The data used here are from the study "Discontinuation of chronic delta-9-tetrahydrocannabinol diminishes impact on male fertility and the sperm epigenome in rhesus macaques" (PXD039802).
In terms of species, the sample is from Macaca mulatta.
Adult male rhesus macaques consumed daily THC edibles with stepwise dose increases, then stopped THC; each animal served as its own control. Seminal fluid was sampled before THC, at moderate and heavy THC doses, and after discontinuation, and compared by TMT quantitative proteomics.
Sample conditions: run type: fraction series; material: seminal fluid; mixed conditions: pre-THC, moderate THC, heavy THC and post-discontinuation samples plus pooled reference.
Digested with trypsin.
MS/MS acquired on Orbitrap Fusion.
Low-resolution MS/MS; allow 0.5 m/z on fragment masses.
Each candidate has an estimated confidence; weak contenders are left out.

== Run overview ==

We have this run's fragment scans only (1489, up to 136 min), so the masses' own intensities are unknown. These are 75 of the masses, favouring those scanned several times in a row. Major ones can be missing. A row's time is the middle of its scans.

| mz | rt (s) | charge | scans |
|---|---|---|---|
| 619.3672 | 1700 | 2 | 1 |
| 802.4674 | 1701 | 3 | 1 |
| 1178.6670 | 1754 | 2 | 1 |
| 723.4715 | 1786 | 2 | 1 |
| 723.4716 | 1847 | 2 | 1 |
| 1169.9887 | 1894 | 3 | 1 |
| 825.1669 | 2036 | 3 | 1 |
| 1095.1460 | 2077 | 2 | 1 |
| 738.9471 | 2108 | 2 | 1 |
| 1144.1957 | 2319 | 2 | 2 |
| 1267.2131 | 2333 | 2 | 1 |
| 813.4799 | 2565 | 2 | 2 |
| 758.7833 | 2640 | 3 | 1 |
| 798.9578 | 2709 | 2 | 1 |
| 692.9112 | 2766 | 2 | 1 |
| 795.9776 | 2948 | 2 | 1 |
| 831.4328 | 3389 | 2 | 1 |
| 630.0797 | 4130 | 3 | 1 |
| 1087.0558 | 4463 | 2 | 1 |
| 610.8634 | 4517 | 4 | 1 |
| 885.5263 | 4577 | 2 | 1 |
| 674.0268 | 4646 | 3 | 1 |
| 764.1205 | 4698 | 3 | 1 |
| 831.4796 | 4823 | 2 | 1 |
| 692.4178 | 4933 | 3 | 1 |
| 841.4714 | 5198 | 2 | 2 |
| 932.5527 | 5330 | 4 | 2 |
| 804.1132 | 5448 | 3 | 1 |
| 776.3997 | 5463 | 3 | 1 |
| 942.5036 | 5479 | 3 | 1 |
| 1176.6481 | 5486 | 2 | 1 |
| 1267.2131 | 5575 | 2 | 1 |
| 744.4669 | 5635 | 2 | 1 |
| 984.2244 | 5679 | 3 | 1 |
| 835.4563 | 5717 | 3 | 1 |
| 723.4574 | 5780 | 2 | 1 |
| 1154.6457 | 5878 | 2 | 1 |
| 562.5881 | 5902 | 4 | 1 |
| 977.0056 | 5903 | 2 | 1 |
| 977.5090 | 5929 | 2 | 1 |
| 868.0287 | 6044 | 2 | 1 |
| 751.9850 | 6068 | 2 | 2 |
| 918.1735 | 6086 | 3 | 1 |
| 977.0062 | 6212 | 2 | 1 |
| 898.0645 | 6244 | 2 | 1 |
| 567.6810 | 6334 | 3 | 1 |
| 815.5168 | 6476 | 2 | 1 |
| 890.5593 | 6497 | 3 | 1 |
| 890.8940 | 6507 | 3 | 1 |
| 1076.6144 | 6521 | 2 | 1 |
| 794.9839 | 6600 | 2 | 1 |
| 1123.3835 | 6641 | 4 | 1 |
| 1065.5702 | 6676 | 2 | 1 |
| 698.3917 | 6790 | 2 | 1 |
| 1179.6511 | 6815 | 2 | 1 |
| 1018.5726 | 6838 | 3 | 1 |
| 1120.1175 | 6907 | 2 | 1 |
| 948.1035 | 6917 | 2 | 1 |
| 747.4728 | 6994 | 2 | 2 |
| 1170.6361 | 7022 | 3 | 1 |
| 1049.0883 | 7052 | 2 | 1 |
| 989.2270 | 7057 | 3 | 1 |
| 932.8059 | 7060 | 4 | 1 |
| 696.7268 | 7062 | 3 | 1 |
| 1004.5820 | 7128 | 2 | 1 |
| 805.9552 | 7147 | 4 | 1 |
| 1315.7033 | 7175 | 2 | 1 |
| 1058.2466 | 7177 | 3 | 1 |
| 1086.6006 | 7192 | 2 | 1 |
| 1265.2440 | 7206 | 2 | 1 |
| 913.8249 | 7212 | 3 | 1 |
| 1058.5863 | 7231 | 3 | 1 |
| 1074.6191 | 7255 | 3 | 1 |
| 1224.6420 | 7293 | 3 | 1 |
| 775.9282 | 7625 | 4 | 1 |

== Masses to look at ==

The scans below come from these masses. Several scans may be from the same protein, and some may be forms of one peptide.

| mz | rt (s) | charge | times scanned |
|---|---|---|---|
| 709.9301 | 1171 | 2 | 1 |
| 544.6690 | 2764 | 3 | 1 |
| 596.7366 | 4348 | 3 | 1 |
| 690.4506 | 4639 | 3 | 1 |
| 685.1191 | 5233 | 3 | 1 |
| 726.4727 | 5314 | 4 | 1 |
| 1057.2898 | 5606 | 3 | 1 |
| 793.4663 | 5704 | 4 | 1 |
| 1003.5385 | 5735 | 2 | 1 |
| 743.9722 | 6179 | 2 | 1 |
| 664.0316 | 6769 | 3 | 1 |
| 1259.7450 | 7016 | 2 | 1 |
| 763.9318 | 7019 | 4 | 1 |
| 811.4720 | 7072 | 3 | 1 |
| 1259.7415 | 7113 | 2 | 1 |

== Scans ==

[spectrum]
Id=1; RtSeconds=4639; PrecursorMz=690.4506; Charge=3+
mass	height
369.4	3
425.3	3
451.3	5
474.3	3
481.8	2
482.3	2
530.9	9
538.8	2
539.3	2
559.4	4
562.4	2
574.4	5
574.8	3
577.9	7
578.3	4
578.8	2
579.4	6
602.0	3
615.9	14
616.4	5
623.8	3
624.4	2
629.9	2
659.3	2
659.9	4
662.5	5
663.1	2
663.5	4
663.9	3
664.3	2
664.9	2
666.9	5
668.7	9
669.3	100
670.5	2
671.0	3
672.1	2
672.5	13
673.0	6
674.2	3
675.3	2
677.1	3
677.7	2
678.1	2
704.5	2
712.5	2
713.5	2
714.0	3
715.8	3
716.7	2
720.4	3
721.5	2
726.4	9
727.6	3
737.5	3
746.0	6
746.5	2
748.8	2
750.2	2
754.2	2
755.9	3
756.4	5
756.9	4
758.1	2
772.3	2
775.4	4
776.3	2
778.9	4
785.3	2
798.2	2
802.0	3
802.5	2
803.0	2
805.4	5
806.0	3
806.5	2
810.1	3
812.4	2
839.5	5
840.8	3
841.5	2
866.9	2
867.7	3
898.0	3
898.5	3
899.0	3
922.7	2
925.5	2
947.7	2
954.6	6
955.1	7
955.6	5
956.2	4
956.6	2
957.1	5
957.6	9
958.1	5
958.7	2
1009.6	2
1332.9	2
Sequence: [TMTpro]-K[TMTpro]PIIGILM[Oxidation]QK[TMTpro]
Reliability: 99%
Alternatives: none in contention
Ions assigned: 615.9 is b6++, 672.5 is b7++, 530.9 is b4++, 726.4 is y3+, 579.4 is y2+, 451.3 is y1+, 666.9 is y9++, 839.5 is y4+, 737.5 is b1+, 727.6 is y3+ isotope, 1332.9 is y9+, 1009.6 is y6+

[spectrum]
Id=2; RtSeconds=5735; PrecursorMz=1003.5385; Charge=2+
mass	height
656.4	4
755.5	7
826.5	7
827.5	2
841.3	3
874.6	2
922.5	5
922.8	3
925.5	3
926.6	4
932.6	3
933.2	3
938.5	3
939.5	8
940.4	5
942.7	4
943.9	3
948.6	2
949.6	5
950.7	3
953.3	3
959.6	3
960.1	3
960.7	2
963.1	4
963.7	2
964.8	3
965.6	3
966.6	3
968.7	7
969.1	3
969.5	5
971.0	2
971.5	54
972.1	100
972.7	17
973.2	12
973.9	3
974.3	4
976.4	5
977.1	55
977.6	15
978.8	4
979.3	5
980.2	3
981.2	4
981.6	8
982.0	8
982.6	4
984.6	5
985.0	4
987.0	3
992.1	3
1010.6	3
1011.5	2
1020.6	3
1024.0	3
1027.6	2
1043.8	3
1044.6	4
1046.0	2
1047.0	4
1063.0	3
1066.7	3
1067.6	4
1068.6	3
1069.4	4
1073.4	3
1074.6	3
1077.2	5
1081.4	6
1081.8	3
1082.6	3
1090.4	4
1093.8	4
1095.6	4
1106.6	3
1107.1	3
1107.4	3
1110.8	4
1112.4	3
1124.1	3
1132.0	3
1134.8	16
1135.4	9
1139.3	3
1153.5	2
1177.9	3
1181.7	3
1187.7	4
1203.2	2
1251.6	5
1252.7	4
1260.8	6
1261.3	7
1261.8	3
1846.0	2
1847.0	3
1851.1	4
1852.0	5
Sequence: [TMTpro]-SYTVAIAAYALAQM[Oxidation]GR
Reliability: 90%
Alternatives: none in contention
Ions assigned: 939.5 is b6+, 826.5 is b5+, 755.5 is b4+, 940.4 is b6+ isotope, 1251.6 is y12+, 1252.7 is y12+ isotope, 1067.6 is y10+, 656.4 is b3+, 1068.6 is y10+ isotope, 925.5 is y8+, 1010.6 is b7+, 1081.8 is b8+, 1011.5 is b7+ isotope, 827.5 is b5+ isotope

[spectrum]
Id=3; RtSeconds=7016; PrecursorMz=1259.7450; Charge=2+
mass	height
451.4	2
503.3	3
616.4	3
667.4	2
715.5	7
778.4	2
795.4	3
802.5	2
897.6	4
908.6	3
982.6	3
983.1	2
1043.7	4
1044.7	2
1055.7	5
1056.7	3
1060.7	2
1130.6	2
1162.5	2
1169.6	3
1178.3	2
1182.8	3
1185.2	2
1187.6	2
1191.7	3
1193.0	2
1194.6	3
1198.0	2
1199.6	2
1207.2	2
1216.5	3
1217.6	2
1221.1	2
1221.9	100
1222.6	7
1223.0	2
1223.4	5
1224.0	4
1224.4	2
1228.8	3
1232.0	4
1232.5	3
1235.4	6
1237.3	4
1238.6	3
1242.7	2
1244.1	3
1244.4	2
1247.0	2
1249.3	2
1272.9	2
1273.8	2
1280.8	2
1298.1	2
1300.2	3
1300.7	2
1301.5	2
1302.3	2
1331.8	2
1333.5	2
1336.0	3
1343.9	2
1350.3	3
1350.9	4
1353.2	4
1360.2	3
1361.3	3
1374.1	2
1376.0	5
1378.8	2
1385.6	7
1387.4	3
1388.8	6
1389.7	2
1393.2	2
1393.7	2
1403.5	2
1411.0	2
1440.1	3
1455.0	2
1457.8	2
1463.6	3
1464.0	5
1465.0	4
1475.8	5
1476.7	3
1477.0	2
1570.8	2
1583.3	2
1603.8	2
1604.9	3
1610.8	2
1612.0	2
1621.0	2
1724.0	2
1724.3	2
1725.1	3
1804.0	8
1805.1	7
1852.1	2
Sequence: [TMTpro]-VVLVSLQSGYLFIQTDK[TMTpro]
Reliability: 99%
Alternatives: none in contention
Ions assigned: 1804.0 is y13+, 1805.1 is y13+ isotope, 715.5 is b4+, 1388.8 is y9+, 1055.7 is y6+, 1475.8 is y10+, 1464.0 is b11+, 1043.7 is b7+, 897.6 is b6-H2O+, 1350.9 is b10+, 1465.0 is b11+ isotope, 616.4 is b3+, 795.4 is y4+, 908.6 is y5+, 1056.7 is y6+ isotope, 1476.7 is y10+ isotope, 503.3 is b2+, 451.4 is y1+, 667.4 is y3+, 1044.7 is b7+ isotope, 1852.1 is b14+, 1389.7 is y9+ isotope, 1724.0 is b13+, 1331.8 is y8+, 1457.8 is y10-H2O+

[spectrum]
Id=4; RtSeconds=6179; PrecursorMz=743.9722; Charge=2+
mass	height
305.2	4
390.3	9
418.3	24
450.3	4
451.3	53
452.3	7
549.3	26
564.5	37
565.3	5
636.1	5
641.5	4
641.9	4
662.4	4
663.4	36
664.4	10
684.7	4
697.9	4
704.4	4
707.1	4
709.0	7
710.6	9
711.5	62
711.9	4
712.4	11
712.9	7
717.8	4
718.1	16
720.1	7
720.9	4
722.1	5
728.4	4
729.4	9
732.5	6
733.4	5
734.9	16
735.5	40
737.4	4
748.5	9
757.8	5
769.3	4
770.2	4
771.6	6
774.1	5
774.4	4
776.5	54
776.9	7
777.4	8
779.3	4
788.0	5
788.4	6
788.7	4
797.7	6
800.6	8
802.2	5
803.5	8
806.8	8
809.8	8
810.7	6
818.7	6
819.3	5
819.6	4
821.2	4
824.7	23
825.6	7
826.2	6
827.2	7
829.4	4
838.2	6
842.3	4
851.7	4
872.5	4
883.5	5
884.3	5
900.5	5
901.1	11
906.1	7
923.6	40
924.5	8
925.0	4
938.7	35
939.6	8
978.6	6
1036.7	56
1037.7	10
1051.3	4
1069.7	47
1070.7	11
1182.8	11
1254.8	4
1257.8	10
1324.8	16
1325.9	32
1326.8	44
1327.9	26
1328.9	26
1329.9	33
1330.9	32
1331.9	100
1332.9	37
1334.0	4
Sequence: [TMTpro]-LMNIFLK[TMTpro]
Reliability: 99%
Alternatives: none in contention
Ions assigned: 711.5 is y3+, 1036.7 is b6+, 776.5 is b4+, 451.3 is y1+, 1069.7 is y6+, 923.6 is b5+, 564.5 is y2+, 663.4 is b3+, 938.7 is y5+, 549.3 is b2+, 418.3 is b1+, 824.7 is y4+, 734.9 is precursor-H2O++, 1070.7 is y6+ isotope, 664.4 is b3+ isotope, 1037.7 is b6+ isotope, 748.5 is a4+, 390.3 is a1+, 924.5 is b5+ isotope, 939.6 is y5+ isotope, 825.6 is y4+ isotope, 452.3 is y1+ isotope, 565.3 is y2+ isotope

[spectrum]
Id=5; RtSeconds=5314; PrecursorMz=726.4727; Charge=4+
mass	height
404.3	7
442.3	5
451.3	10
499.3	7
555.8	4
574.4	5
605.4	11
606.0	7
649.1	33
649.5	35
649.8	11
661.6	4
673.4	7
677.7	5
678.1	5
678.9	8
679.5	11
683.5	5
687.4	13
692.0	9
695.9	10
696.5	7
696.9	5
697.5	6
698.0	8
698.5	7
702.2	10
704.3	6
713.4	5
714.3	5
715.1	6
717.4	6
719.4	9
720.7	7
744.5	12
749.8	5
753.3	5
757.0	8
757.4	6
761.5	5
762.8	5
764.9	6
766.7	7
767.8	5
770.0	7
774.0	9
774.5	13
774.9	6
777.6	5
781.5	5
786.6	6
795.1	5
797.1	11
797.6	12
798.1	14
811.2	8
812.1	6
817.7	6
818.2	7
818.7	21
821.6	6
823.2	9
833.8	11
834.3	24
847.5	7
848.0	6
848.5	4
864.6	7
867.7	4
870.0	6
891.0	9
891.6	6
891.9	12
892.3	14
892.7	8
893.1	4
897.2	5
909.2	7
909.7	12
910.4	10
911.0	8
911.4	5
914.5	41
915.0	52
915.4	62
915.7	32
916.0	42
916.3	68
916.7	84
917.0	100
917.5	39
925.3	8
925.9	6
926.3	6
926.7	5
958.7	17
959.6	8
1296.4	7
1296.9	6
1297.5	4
Sequence: [TMTpro]-VGLVAVDK[TMTpro]GVFVLNK[TMTpro]K[TMTpro]
Reliability: 90%
Alternatives: none in contention
Ions assigned: 649.5 is y9+++, 958.7 is b7+, 774.5 is b10++, 744.5 is b5+, 605.4 is y5++, 695.9 is b8++, 451.3 is y1+, 678.9 is y6++, 757.0 is y8++, 959.6 is b7+ isotope, 673.4 is b4+, 404.3 is b1+, 574.4 is b3+, 897.2 is b12++

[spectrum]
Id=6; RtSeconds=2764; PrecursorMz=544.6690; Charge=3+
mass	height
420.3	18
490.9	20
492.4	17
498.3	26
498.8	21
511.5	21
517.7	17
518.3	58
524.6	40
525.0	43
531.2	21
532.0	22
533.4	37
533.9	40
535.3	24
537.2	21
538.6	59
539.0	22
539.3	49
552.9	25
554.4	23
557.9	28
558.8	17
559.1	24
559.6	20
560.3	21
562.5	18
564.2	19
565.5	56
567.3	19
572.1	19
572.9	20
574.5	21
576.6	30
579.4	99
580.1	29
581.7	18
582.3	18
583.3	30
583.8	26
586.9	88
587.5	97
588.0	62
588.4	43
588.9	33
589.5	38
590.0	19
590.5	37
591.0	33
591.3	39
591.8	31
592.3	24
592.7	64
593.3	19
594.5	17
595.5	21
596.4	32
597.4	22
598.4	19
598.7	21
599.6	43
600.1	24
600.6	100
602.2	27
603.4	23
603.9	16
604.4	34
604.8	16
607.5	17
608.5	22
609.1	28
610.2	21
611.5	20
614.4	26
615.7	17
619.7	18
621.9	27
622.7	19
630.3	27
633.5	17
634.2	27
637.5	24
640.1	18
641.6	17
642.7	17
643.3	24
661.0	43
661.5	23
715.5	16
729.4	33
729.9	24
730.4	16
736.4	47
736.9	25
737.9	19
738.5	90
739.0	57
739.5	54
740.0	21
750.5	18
Sequence: [TMTpro]-RHFHLIVIHR
Reliability: 90%
Alternatives: none in contention
Ions assigned: 661.0 is b8++, 604.4 is b7++, 729.4 is b9++, 637.5 is y5+, 750.5 is y6+

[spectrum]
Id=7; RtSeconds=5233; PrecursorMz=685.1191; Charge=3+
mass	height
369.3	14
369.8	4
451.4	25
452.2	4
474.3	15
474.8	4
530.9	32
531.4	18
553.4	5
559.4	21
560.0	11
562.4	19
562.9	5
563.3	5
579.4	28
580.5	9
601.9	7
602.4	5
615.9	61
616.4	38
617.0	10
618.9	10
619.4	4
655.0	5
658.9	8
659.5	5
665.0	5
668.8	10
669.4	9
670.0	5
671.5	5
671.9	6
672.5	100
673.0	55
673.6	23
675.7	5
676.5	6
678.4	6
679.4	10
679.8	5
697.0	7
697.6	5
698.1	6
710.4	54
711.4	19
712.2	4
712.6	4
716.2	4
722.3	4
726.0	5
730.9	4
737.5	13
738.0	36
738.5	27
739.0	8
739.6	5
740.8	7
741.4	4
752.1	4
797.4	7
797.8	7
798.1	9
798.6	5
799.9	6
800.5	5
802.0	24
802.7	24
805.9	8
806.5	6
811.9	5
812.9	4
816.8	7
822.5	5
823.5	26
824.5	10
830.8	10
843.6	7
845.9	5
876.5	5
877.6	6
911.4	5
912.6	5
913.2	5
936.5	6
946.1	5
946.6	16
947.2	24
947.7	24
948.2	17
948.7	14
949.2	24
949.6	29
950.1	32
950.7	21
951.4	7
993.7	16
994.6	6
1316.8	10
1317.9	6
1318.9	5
Against scan 1, the neutral mass is about 15.99 Da lighter. The peaks in common include that scan's b1+, b4++, b6++, b7++, y1+ and y2+. Moved by the same mass, divided by the ion's charge: that scan's y3+ to 710.4, y4+ to 823.5, y6+ to 993.7, y9+ to 1316.8, y9++ to 658.9.
Sequence: [TMTpro]-K[TMTpro]PIIGILMQK[TMTpro]
Reliability: 99%
Alternatives: none in contention
Ions assigned: 672.5 is b7++, 615.9 is b6++, 710.4 is y3+, 738.0 is b8++, 530.9 is b4++, 579.4 is y2+, 823.5 is y4+, 451.4 is y1+, 802.0 is b9++, 947.7 is b3+, 559.4 is b5++, 562.4 is y2-NH3+, 711.4 is y3+ isotope, 993.7 is y6+, 474.3 is b3++, 369.3 is b1++, 737.5 is b1+, 824.5 is y4+ isotope, 679.4 is precursor-H2O+++, 1316.8 is y9+, 580.5 is y2+ isotope, 658.9 is y9++, 936.5 is y5+, 994.6 is y6+ isotope, 1317.9 is y9+ isotope

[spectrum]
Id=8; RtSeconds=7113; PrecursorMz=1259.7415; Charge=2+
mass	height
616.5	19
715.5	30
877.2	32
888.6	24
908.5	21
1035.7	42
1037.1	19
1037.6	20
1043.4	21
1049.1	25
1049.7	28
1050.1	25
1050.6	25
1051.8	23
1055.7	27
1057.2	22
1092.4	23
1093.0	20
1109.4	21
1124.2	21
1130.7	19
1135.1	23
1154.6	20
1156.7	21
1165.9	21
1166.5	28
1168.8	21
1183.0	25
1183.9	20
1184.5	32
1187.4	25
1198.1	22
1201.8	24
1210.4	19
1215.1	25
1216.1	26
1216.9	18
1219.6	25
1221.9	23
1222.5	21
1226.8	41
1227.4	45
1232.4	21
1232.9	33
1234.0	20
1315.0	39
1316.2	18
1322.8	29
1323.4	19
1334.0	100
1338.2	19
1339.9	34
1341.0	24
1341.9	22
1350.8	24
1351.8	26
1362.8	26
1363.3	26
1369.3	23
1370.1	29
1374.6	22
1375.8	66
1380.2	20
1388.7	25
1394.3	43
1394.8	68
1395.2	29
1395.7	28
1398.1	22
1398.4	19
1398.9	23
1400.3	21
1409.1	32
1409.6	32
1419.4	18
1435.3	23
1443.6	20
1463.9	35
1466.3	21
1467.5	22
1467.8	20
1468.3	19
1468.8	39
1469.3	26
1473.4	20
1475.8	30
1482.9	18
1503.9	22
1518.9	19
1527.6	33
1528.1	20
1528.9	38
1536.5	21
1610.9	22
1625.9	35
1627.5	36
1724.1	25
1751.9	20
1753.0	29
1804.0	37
Same precursor as scan 3, but 2 min later. Recurring here: that scan's b10+, b11+, b13+, y5+, y6+, y9+, y10+ and y13+.
Sequence: [TMTpro]-VVLVSLQSGYLFIQTDK[TMTpro]
Reliability: 99%
Alternatives: none in contention
Ions assigned: 1804.0 is y13+, 1463.9 is b11+, 1475.8 is y10+, 715.5 is b4+, 1055.7 is y6+, 1388.7 is y9+, 1724.1 is b13+, 1350.8 is b10+, 1610.9 is b12+, 1168.8 is y7+, 908.5 is y5+, 1037.6 is y6-H2O+, 616.5 is b3+, 1130.7 is b8+

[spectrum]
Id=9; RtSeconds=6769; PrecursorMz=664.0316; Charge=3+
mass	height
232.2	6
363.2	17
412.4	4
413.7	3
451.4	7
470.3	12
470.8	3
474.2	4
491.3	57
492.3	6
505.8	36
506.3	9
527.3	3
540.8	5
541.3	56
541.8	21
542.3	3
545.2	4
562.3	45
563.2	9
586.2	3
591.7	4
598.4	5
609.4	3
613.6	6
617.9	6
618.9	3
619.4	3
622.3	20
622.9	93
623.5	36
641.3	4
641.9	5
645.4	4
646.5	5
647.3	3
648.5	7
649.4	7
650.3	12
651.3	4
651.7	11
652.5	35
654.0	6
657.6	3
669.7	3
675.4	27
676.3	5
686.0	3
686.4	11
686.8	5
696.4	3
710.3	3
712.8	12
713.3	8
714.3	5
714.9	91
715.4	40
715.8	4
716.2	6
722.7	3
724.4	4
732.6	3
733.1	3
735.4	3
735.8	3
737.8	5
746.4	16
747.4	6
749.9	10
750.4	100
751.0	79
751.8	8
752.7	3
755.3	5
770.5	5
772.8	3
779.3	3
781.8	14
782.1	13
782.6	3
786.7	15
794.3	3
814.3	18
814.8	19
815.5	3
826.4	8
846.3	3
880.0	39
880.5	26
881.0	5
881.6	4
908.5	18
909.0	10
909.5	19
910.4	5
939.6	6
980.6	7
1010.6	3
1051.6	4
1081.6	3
Relative to scan 2, this peptide measures about 15.99 Da lighter. Recurring here: that scan's b5+, b6+, b7+ and b8+. Shifted by that mass: that scan's y8+ to 909.5, y10+ to 1051.6.
Sequence: [TMTpro]-SYTVAIAAYALAQMGR
Reliability: 90%
Alternatives: none in contention
Ions assigned: 750.4 is b12++, 622.9 is b9++, 714.9 is b11++, 491.3 is y4+, 541.3 is b8++, 562.3 is y5+, 880.0 is b14++, 505.8 is b7++, 675.4 is y6+, 909.5 is y8+, 814.8 is b13++, 908.5 is b15++, 363.2 is y3+, 746.4 is y7+, 470.3 is b6++, 563.2 is y5+ isotope, 826.4 is b5+, 980.6 is y9+, 492.3 is y4+ isotope, 747.4 is y7+ isotope, 232.2 is y2+, 939.6 is b6+, 910.4 is y8+ isotope, 676.3 is y6+ isotope, 1051.6 is y10+, 474.2 is y4-NH3+, 545.2 is y5-NH3+, 1010.6 is b7+, 527.3 is a2+, 1081.6 is b8+

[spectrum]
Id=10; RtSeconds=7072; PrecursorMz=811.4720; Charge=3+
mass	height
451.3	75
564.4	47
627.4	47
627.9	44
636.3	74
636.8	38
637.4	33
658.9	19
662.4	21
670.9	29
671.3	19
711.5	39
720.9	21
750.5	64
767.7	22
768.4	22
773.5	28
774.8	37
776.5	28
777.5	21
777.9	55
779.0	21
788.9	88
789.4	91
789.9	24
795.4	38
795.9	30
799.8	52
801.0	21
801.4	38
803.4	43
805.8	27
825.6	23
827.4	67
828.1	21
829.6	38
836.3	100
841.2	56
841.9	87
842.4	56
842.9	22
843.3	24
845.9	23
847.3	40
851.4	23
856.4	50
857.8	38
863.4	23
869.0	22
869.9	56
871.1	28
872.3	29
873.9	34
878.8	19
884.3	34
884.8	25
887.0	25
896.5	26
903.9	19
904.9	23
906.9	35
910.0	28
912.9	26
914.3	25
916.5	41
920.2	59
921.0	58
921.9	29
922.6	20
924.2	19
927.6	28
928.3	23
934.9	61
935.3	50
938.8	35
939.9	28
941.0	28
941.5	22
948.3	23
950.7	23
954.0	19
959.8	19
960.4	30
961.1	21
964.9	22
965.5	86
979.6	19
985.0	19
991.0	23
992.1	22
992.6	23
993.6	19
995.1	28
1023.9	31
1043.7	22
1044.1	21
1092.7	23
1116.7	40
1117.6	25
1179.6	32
Sequence: [TMTpro]-PLVQNFLHSVNEWLK[TMTpro]
Reliability: 99%
Alternatives: none in contention
Ions assigned: 789.4 is y10++, 841.9 is b12++, 451.3 is y1+, 750.5 is y3+, 934.9 is b13++, 777.9 is b11++, 856.4 is b5+, 627.4 is b8++, 564.4 is y2+, 1116.7 is b7+, 1179.6 is y7+, 670.9 is b9++, 910.0 is y12++, 1117.6 is b7+ isotope, 845.9 is y11++, 1092.7 is y6+, 658.9 is y8++, 959.8 is y13++

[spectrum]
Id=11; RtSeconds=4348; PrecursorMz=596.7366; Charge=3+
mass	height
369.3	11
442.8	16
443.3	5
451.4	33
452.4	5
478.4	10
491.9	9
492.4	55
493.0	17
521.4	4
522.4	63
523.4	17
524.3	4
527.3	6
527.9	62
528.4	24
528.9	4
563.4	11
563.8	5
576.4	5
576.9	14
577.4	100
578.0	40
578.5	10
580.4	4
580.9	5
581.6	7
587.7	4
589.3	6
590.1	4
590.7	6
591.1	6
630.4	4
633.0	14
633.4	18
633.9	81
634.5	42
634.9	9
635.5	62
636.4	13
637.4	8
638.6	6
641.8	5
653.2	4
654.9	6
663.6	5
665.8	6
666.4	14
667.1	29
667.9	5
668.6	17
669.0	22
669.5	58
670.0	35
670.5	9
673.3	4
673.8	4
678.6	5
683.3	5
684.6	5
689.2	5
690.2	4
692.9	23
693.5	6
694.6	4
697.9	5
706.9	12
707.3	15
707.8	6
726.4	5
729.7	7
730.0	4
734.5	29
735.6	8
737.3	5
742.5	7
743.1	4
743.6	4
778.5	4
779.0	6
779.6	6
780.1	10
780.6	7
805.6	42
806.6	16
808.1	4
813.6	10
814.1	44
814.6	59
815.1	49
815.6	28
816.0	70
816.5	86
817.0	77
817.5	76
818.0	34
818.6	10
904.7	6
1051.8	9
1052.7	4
Sequence: [TMTpro]-K[TMTpro]FVAVLAK[TMTpro]
Reliability: 99%
Alternatives: none in contention
Ions assigned: 577.4 is b5++, 633.9 is b6++, 522.4 is y2+, 527.9 is b4++, 635.5 is y3+, 669.5 is b7++, 492.4 is b3++, 805.6 is y5+, 451.4 is y1+, 734.5 is y4+, 523.4 is y2+ isotope, 806.6 is y5+ isotope, 442.8 is b2++, 636.4 is y3+ isotope, 369.3 is b1++, 1051.8 is y7+, 735.6 is y4+ isotope, 904.7 is y6+, 452.4 is y1+ isotope, 1052.7 is y7+ isotope

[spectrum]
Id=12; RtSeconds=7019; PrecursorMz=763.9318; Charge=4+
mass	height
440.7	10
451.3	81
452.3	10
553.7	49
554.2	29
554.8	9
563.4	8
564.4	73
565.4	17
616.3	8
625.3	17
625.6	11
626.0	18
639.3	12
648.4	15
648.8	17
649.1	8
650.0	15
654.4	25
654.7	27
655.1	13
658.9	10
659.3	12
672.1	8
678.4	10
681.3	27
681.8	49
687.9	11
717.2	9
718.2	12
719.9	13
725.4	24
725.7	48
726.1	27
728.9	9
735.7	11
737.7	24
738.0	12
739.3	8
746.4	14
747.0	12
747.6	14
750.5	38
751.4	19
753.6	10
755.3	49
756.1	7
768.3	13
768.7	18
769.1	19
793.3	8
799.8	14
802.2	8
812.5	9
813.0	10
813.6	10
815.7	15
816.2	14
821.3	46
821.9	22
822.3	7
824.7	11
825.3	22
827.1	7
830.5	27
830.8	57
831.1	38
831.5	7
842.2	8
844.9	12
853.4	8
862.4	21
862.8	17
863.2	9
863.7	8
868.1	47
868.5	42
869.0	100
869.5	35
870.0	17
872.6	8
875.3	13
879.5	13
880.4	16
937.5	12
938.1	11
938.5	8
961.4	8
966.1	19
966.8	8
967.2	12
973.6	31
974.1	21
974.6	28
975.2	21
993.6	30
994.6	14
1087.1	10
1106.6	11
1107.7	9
Against scan 10, the neutral mass is about 620.30 Da heavier. The peaks in common include that scan's y1+, y2+ and y3+. Moved by the same mass, divided by the ion's charge: scan 10's b8++ to 937.5 (b13++ here).
Sequence: [TMTpro]-YFPGRPLVQNFLHSVNEWLK[TMTpro]
Reliability: 99%
Alternatives: none in contention
Ions assigned: 869.0 is b12++, 451.3 is y1+, 564.4 is y2+, 830.8 is b18+++, 725.7 is b16+++, 868.1 is b19+++, 750.5 is y3+, 993.6 is y5+, 565.4 is y2+ isotope, 994.6 is y5+ isotope, 879.5 is y4+, 937.5 is b13++, 452.3 is y1+ isotope, 812.5 is b11++

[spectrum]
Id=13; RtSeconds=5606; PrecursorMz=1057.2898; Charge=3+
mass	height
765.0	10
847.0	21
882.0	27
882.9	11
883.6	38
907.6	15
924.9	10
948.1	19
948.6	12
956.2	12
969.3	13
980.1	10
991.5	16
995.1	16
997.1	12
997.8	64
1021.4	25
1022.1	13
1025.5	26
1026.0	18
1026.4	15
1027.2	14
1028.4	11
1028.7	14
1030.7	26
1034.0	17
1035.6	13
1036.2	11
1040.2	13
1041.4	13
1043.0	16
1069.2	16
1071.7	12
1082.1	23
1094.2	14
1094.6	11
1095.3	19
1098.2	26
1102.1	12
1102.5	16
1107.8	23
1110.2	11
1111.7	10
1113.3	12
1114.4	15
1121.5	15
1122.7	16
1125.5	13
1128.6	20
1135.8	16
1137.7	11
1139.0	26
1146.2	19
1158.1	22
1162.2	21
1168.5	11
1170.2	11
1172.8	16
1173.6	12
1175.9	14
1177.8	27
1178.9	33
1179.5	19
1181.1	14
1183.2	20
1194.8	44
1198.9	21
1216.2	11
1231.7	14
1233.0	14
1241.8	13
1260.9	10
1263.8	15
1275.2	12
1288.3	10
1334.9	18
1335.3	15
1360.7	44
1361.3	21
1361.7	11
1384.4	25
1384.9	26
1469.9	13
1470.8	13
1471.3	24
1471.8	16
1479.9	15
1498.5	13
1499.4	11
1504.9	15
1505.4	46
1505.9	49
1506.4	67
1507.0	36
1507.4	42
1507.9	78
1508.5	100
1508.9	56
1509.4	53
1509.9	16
Sequence: [TMTpro]-VVSTNYK[TMTpro]QYAMVFFK[TMTpro]K[TMTpro]
Reliability: 60%
Alternatives: none in contention
Ions assigned: 1360.7 is b15++, 883.6 is y2+, 882.0 is b10++, 1177.8 is y4+, 1030.7 is y3+, 1183.2 is y11++, 997.1 is b12++, 765.0 is b8++

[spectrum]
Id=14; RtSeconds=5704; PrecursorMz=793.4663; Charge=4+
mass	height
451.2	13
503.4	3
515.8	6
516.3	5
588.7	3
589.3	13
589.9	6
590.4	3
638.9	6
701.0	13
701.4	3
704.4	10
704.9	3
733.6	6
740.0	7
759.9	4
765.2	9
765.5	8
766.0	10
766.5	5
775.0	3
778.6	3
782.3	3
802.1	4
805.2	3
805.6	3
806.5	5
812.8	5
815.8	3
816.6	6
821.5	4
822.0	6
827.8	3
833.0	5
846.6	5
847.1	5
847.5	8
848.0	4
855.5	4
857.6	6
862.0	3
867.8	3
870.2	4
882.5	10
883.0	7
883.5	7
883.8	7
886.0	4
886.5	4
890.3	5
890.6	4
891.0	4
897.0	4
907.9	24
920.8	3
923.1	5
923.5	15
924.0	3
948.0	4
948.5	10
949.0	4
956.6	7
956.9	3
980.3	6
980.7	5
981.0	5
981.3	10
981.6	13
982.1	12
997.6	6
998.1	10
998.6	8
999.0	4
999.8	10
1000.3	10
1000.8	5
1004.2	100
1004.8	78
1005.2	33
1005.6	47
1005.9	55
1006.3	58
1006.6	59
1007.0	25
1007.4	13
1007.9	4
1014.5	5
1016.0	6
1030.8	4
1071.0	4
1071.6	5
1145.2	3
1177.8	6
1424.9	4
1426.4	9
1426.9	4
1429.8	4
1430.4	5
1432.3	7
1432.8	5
Sequence: [TMTpro]-VVSTNYK[TMTpro]EYAMVFFK[TMTpro]K[TMTpro]
Reliability: 90%
Alternatives: none in contention
Ions assigned: 907.9 is b15+++, 923.5 is y15+++, 451.2 is y1+, 701.0 is b7++, 589.3 is y4++, 882.5 is b10++, 704.4 is y6++, 948.5 is b11++, 1177.8 is y4+, 1030.8 is y3+, 805.6 is b5+, 503.4 is b2+

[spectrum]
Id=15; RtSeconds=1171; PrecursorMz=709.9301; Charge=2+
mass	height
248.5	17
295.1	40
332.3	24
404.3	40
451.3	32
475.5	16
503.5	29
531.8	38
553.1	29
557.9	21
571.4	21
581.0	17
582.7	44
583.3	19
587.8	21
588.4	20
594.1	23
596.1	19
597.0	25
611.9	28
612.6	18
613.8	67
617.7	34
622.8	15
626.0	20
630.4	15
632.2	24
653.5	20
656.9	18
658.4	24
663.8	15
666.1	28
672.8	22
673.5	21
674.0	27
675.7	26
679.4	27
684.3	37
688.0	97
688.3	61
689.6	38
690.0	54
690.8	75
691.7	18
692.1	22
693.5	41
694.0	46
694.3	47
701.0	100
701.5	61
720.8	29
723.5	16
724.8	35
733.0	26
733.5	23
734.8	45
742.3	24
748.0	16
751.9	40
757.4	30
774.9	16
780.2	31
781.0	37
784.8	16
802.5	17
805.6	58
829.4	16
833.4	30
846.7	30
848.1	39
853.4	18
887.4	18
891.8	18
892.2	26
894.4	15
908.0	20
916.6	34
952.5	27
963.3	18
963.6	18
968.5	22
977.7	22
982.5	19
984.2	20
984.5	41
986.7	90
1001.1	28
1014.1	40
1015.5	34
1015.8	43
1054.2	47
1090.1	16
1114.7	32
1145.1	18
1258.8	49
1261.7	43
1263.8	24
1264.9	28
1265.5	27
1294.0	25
Against scan 14, this peptide measures about 1751.99 Da lighter. The peaks in common include scan 14's b2+, b5+ and y1+.
Sequence: [TMTpro]-VVSTNYK[TMTpro]
Reliability: 90%
Alternatives: none in contention
Ions assigned: 701.0 is precursor-H2O++, 805.6 is b5+, 1015.8 is y6+, 404.3 is b1+, 916.6 is y5+, 451.3 is y1+, 503.5 is b2+, 968.5 is b6+, 673.5 is b4-H2O+, 829.4 is y4+, 475.5 is a2+

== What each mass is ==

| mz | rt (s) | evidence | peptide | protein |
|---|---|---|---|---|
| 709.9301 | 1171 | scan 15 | [TMTpro]-VVSTNYK[TMTpro] | LCN2 |
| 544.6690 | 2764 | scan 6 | [TMTpro]-RHFHLIVIHR | SEMG2 |
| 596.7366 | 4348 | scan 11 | [TMTpro]-K[TMTpro]FVAVLAK[TMTpro] | QSOX1 |
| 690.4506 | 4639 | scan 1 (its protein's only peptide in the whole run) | [TMTpro]-K[TMTpro]PIIGILM[Oxidation]QK[TMTpro] | GGH (rests on one peptide) |
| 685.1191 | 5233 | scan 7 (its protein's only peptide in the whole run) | [TMTpro]-K[TMTpro]PIIGILMQK[TMTpro] | GGH (rests on one peptide) |
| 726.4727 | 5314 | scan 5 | [TMTpro]-VGLVAVDK[TMTpro]GVFVLNK[TMTpro]K[TMTpro] | Complement C3 (H9EXI6) |
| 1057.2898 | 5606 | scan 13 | [TMTpro]-VVSTNYK[TMTpro]QYAMVFFK[TMTpro]K[TMTpro] (uncertain) | a variant or close relative of LCN2, if the peptide is right |
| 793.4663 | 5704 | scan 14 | [TMTpro]-VVSTNYK[TMTpro]EYAMVFFK[TMTpro]K[TMTpro] | LCN2 |
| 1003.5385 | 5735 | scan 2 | [TMTpro]-SYTVAIAAYALAQM[Oxidation]GR | Complement C3 (H9EXI6) |
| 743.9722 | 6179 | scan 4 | [TMTpro]-LMNIFLK[TMTpro] | Complement C3 (H9EXI6) |
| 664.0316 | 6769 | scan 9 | [TMTpro]-SYTVAIAAYALAQMGR | Complement C3 (H9EXI6) |
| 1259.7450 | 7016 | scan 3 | [TMTpro]-VVLVSLQSGYLFIQTDK[TMTpro] | Complement C3 (H9EXI6) |
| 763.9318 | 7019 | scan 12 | [TMTpro]-YFPGRPLVQNFLHSVNEWLK[TMTpro] | QSOX1 |
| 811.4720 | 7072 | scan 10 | [TMTpro]-PLVQNFLHSVNEWLK[TMTpro] | QSOX1 |
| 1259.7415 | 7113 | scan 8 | [TMTpro]-VVLVSLQSGYLFIQTDK[TMTpro] | Complement C3 (H9EXI6) |

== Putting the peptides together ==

- Scans 2, 3, 4, 5, 8 and 9: 4 peptides of Complement C3 (C3, H9EXI6). These scans cover residues 120-136, 593-608, 790-796 and 1186-1201 of its 1663 residues.
- Scans 10, 11 and 12: 3 peptides of Sulfhydryl oxidase (QSOX1, H9YYW9). These scans cover residues 332-359 of its 747 residues.
- Scans 14 and 15: 2 peptides of Lipocalin 2 (LCN2, H9H4D4). These scans cover residues 169-184 of its 237 residues. Scan 13 may belong here too.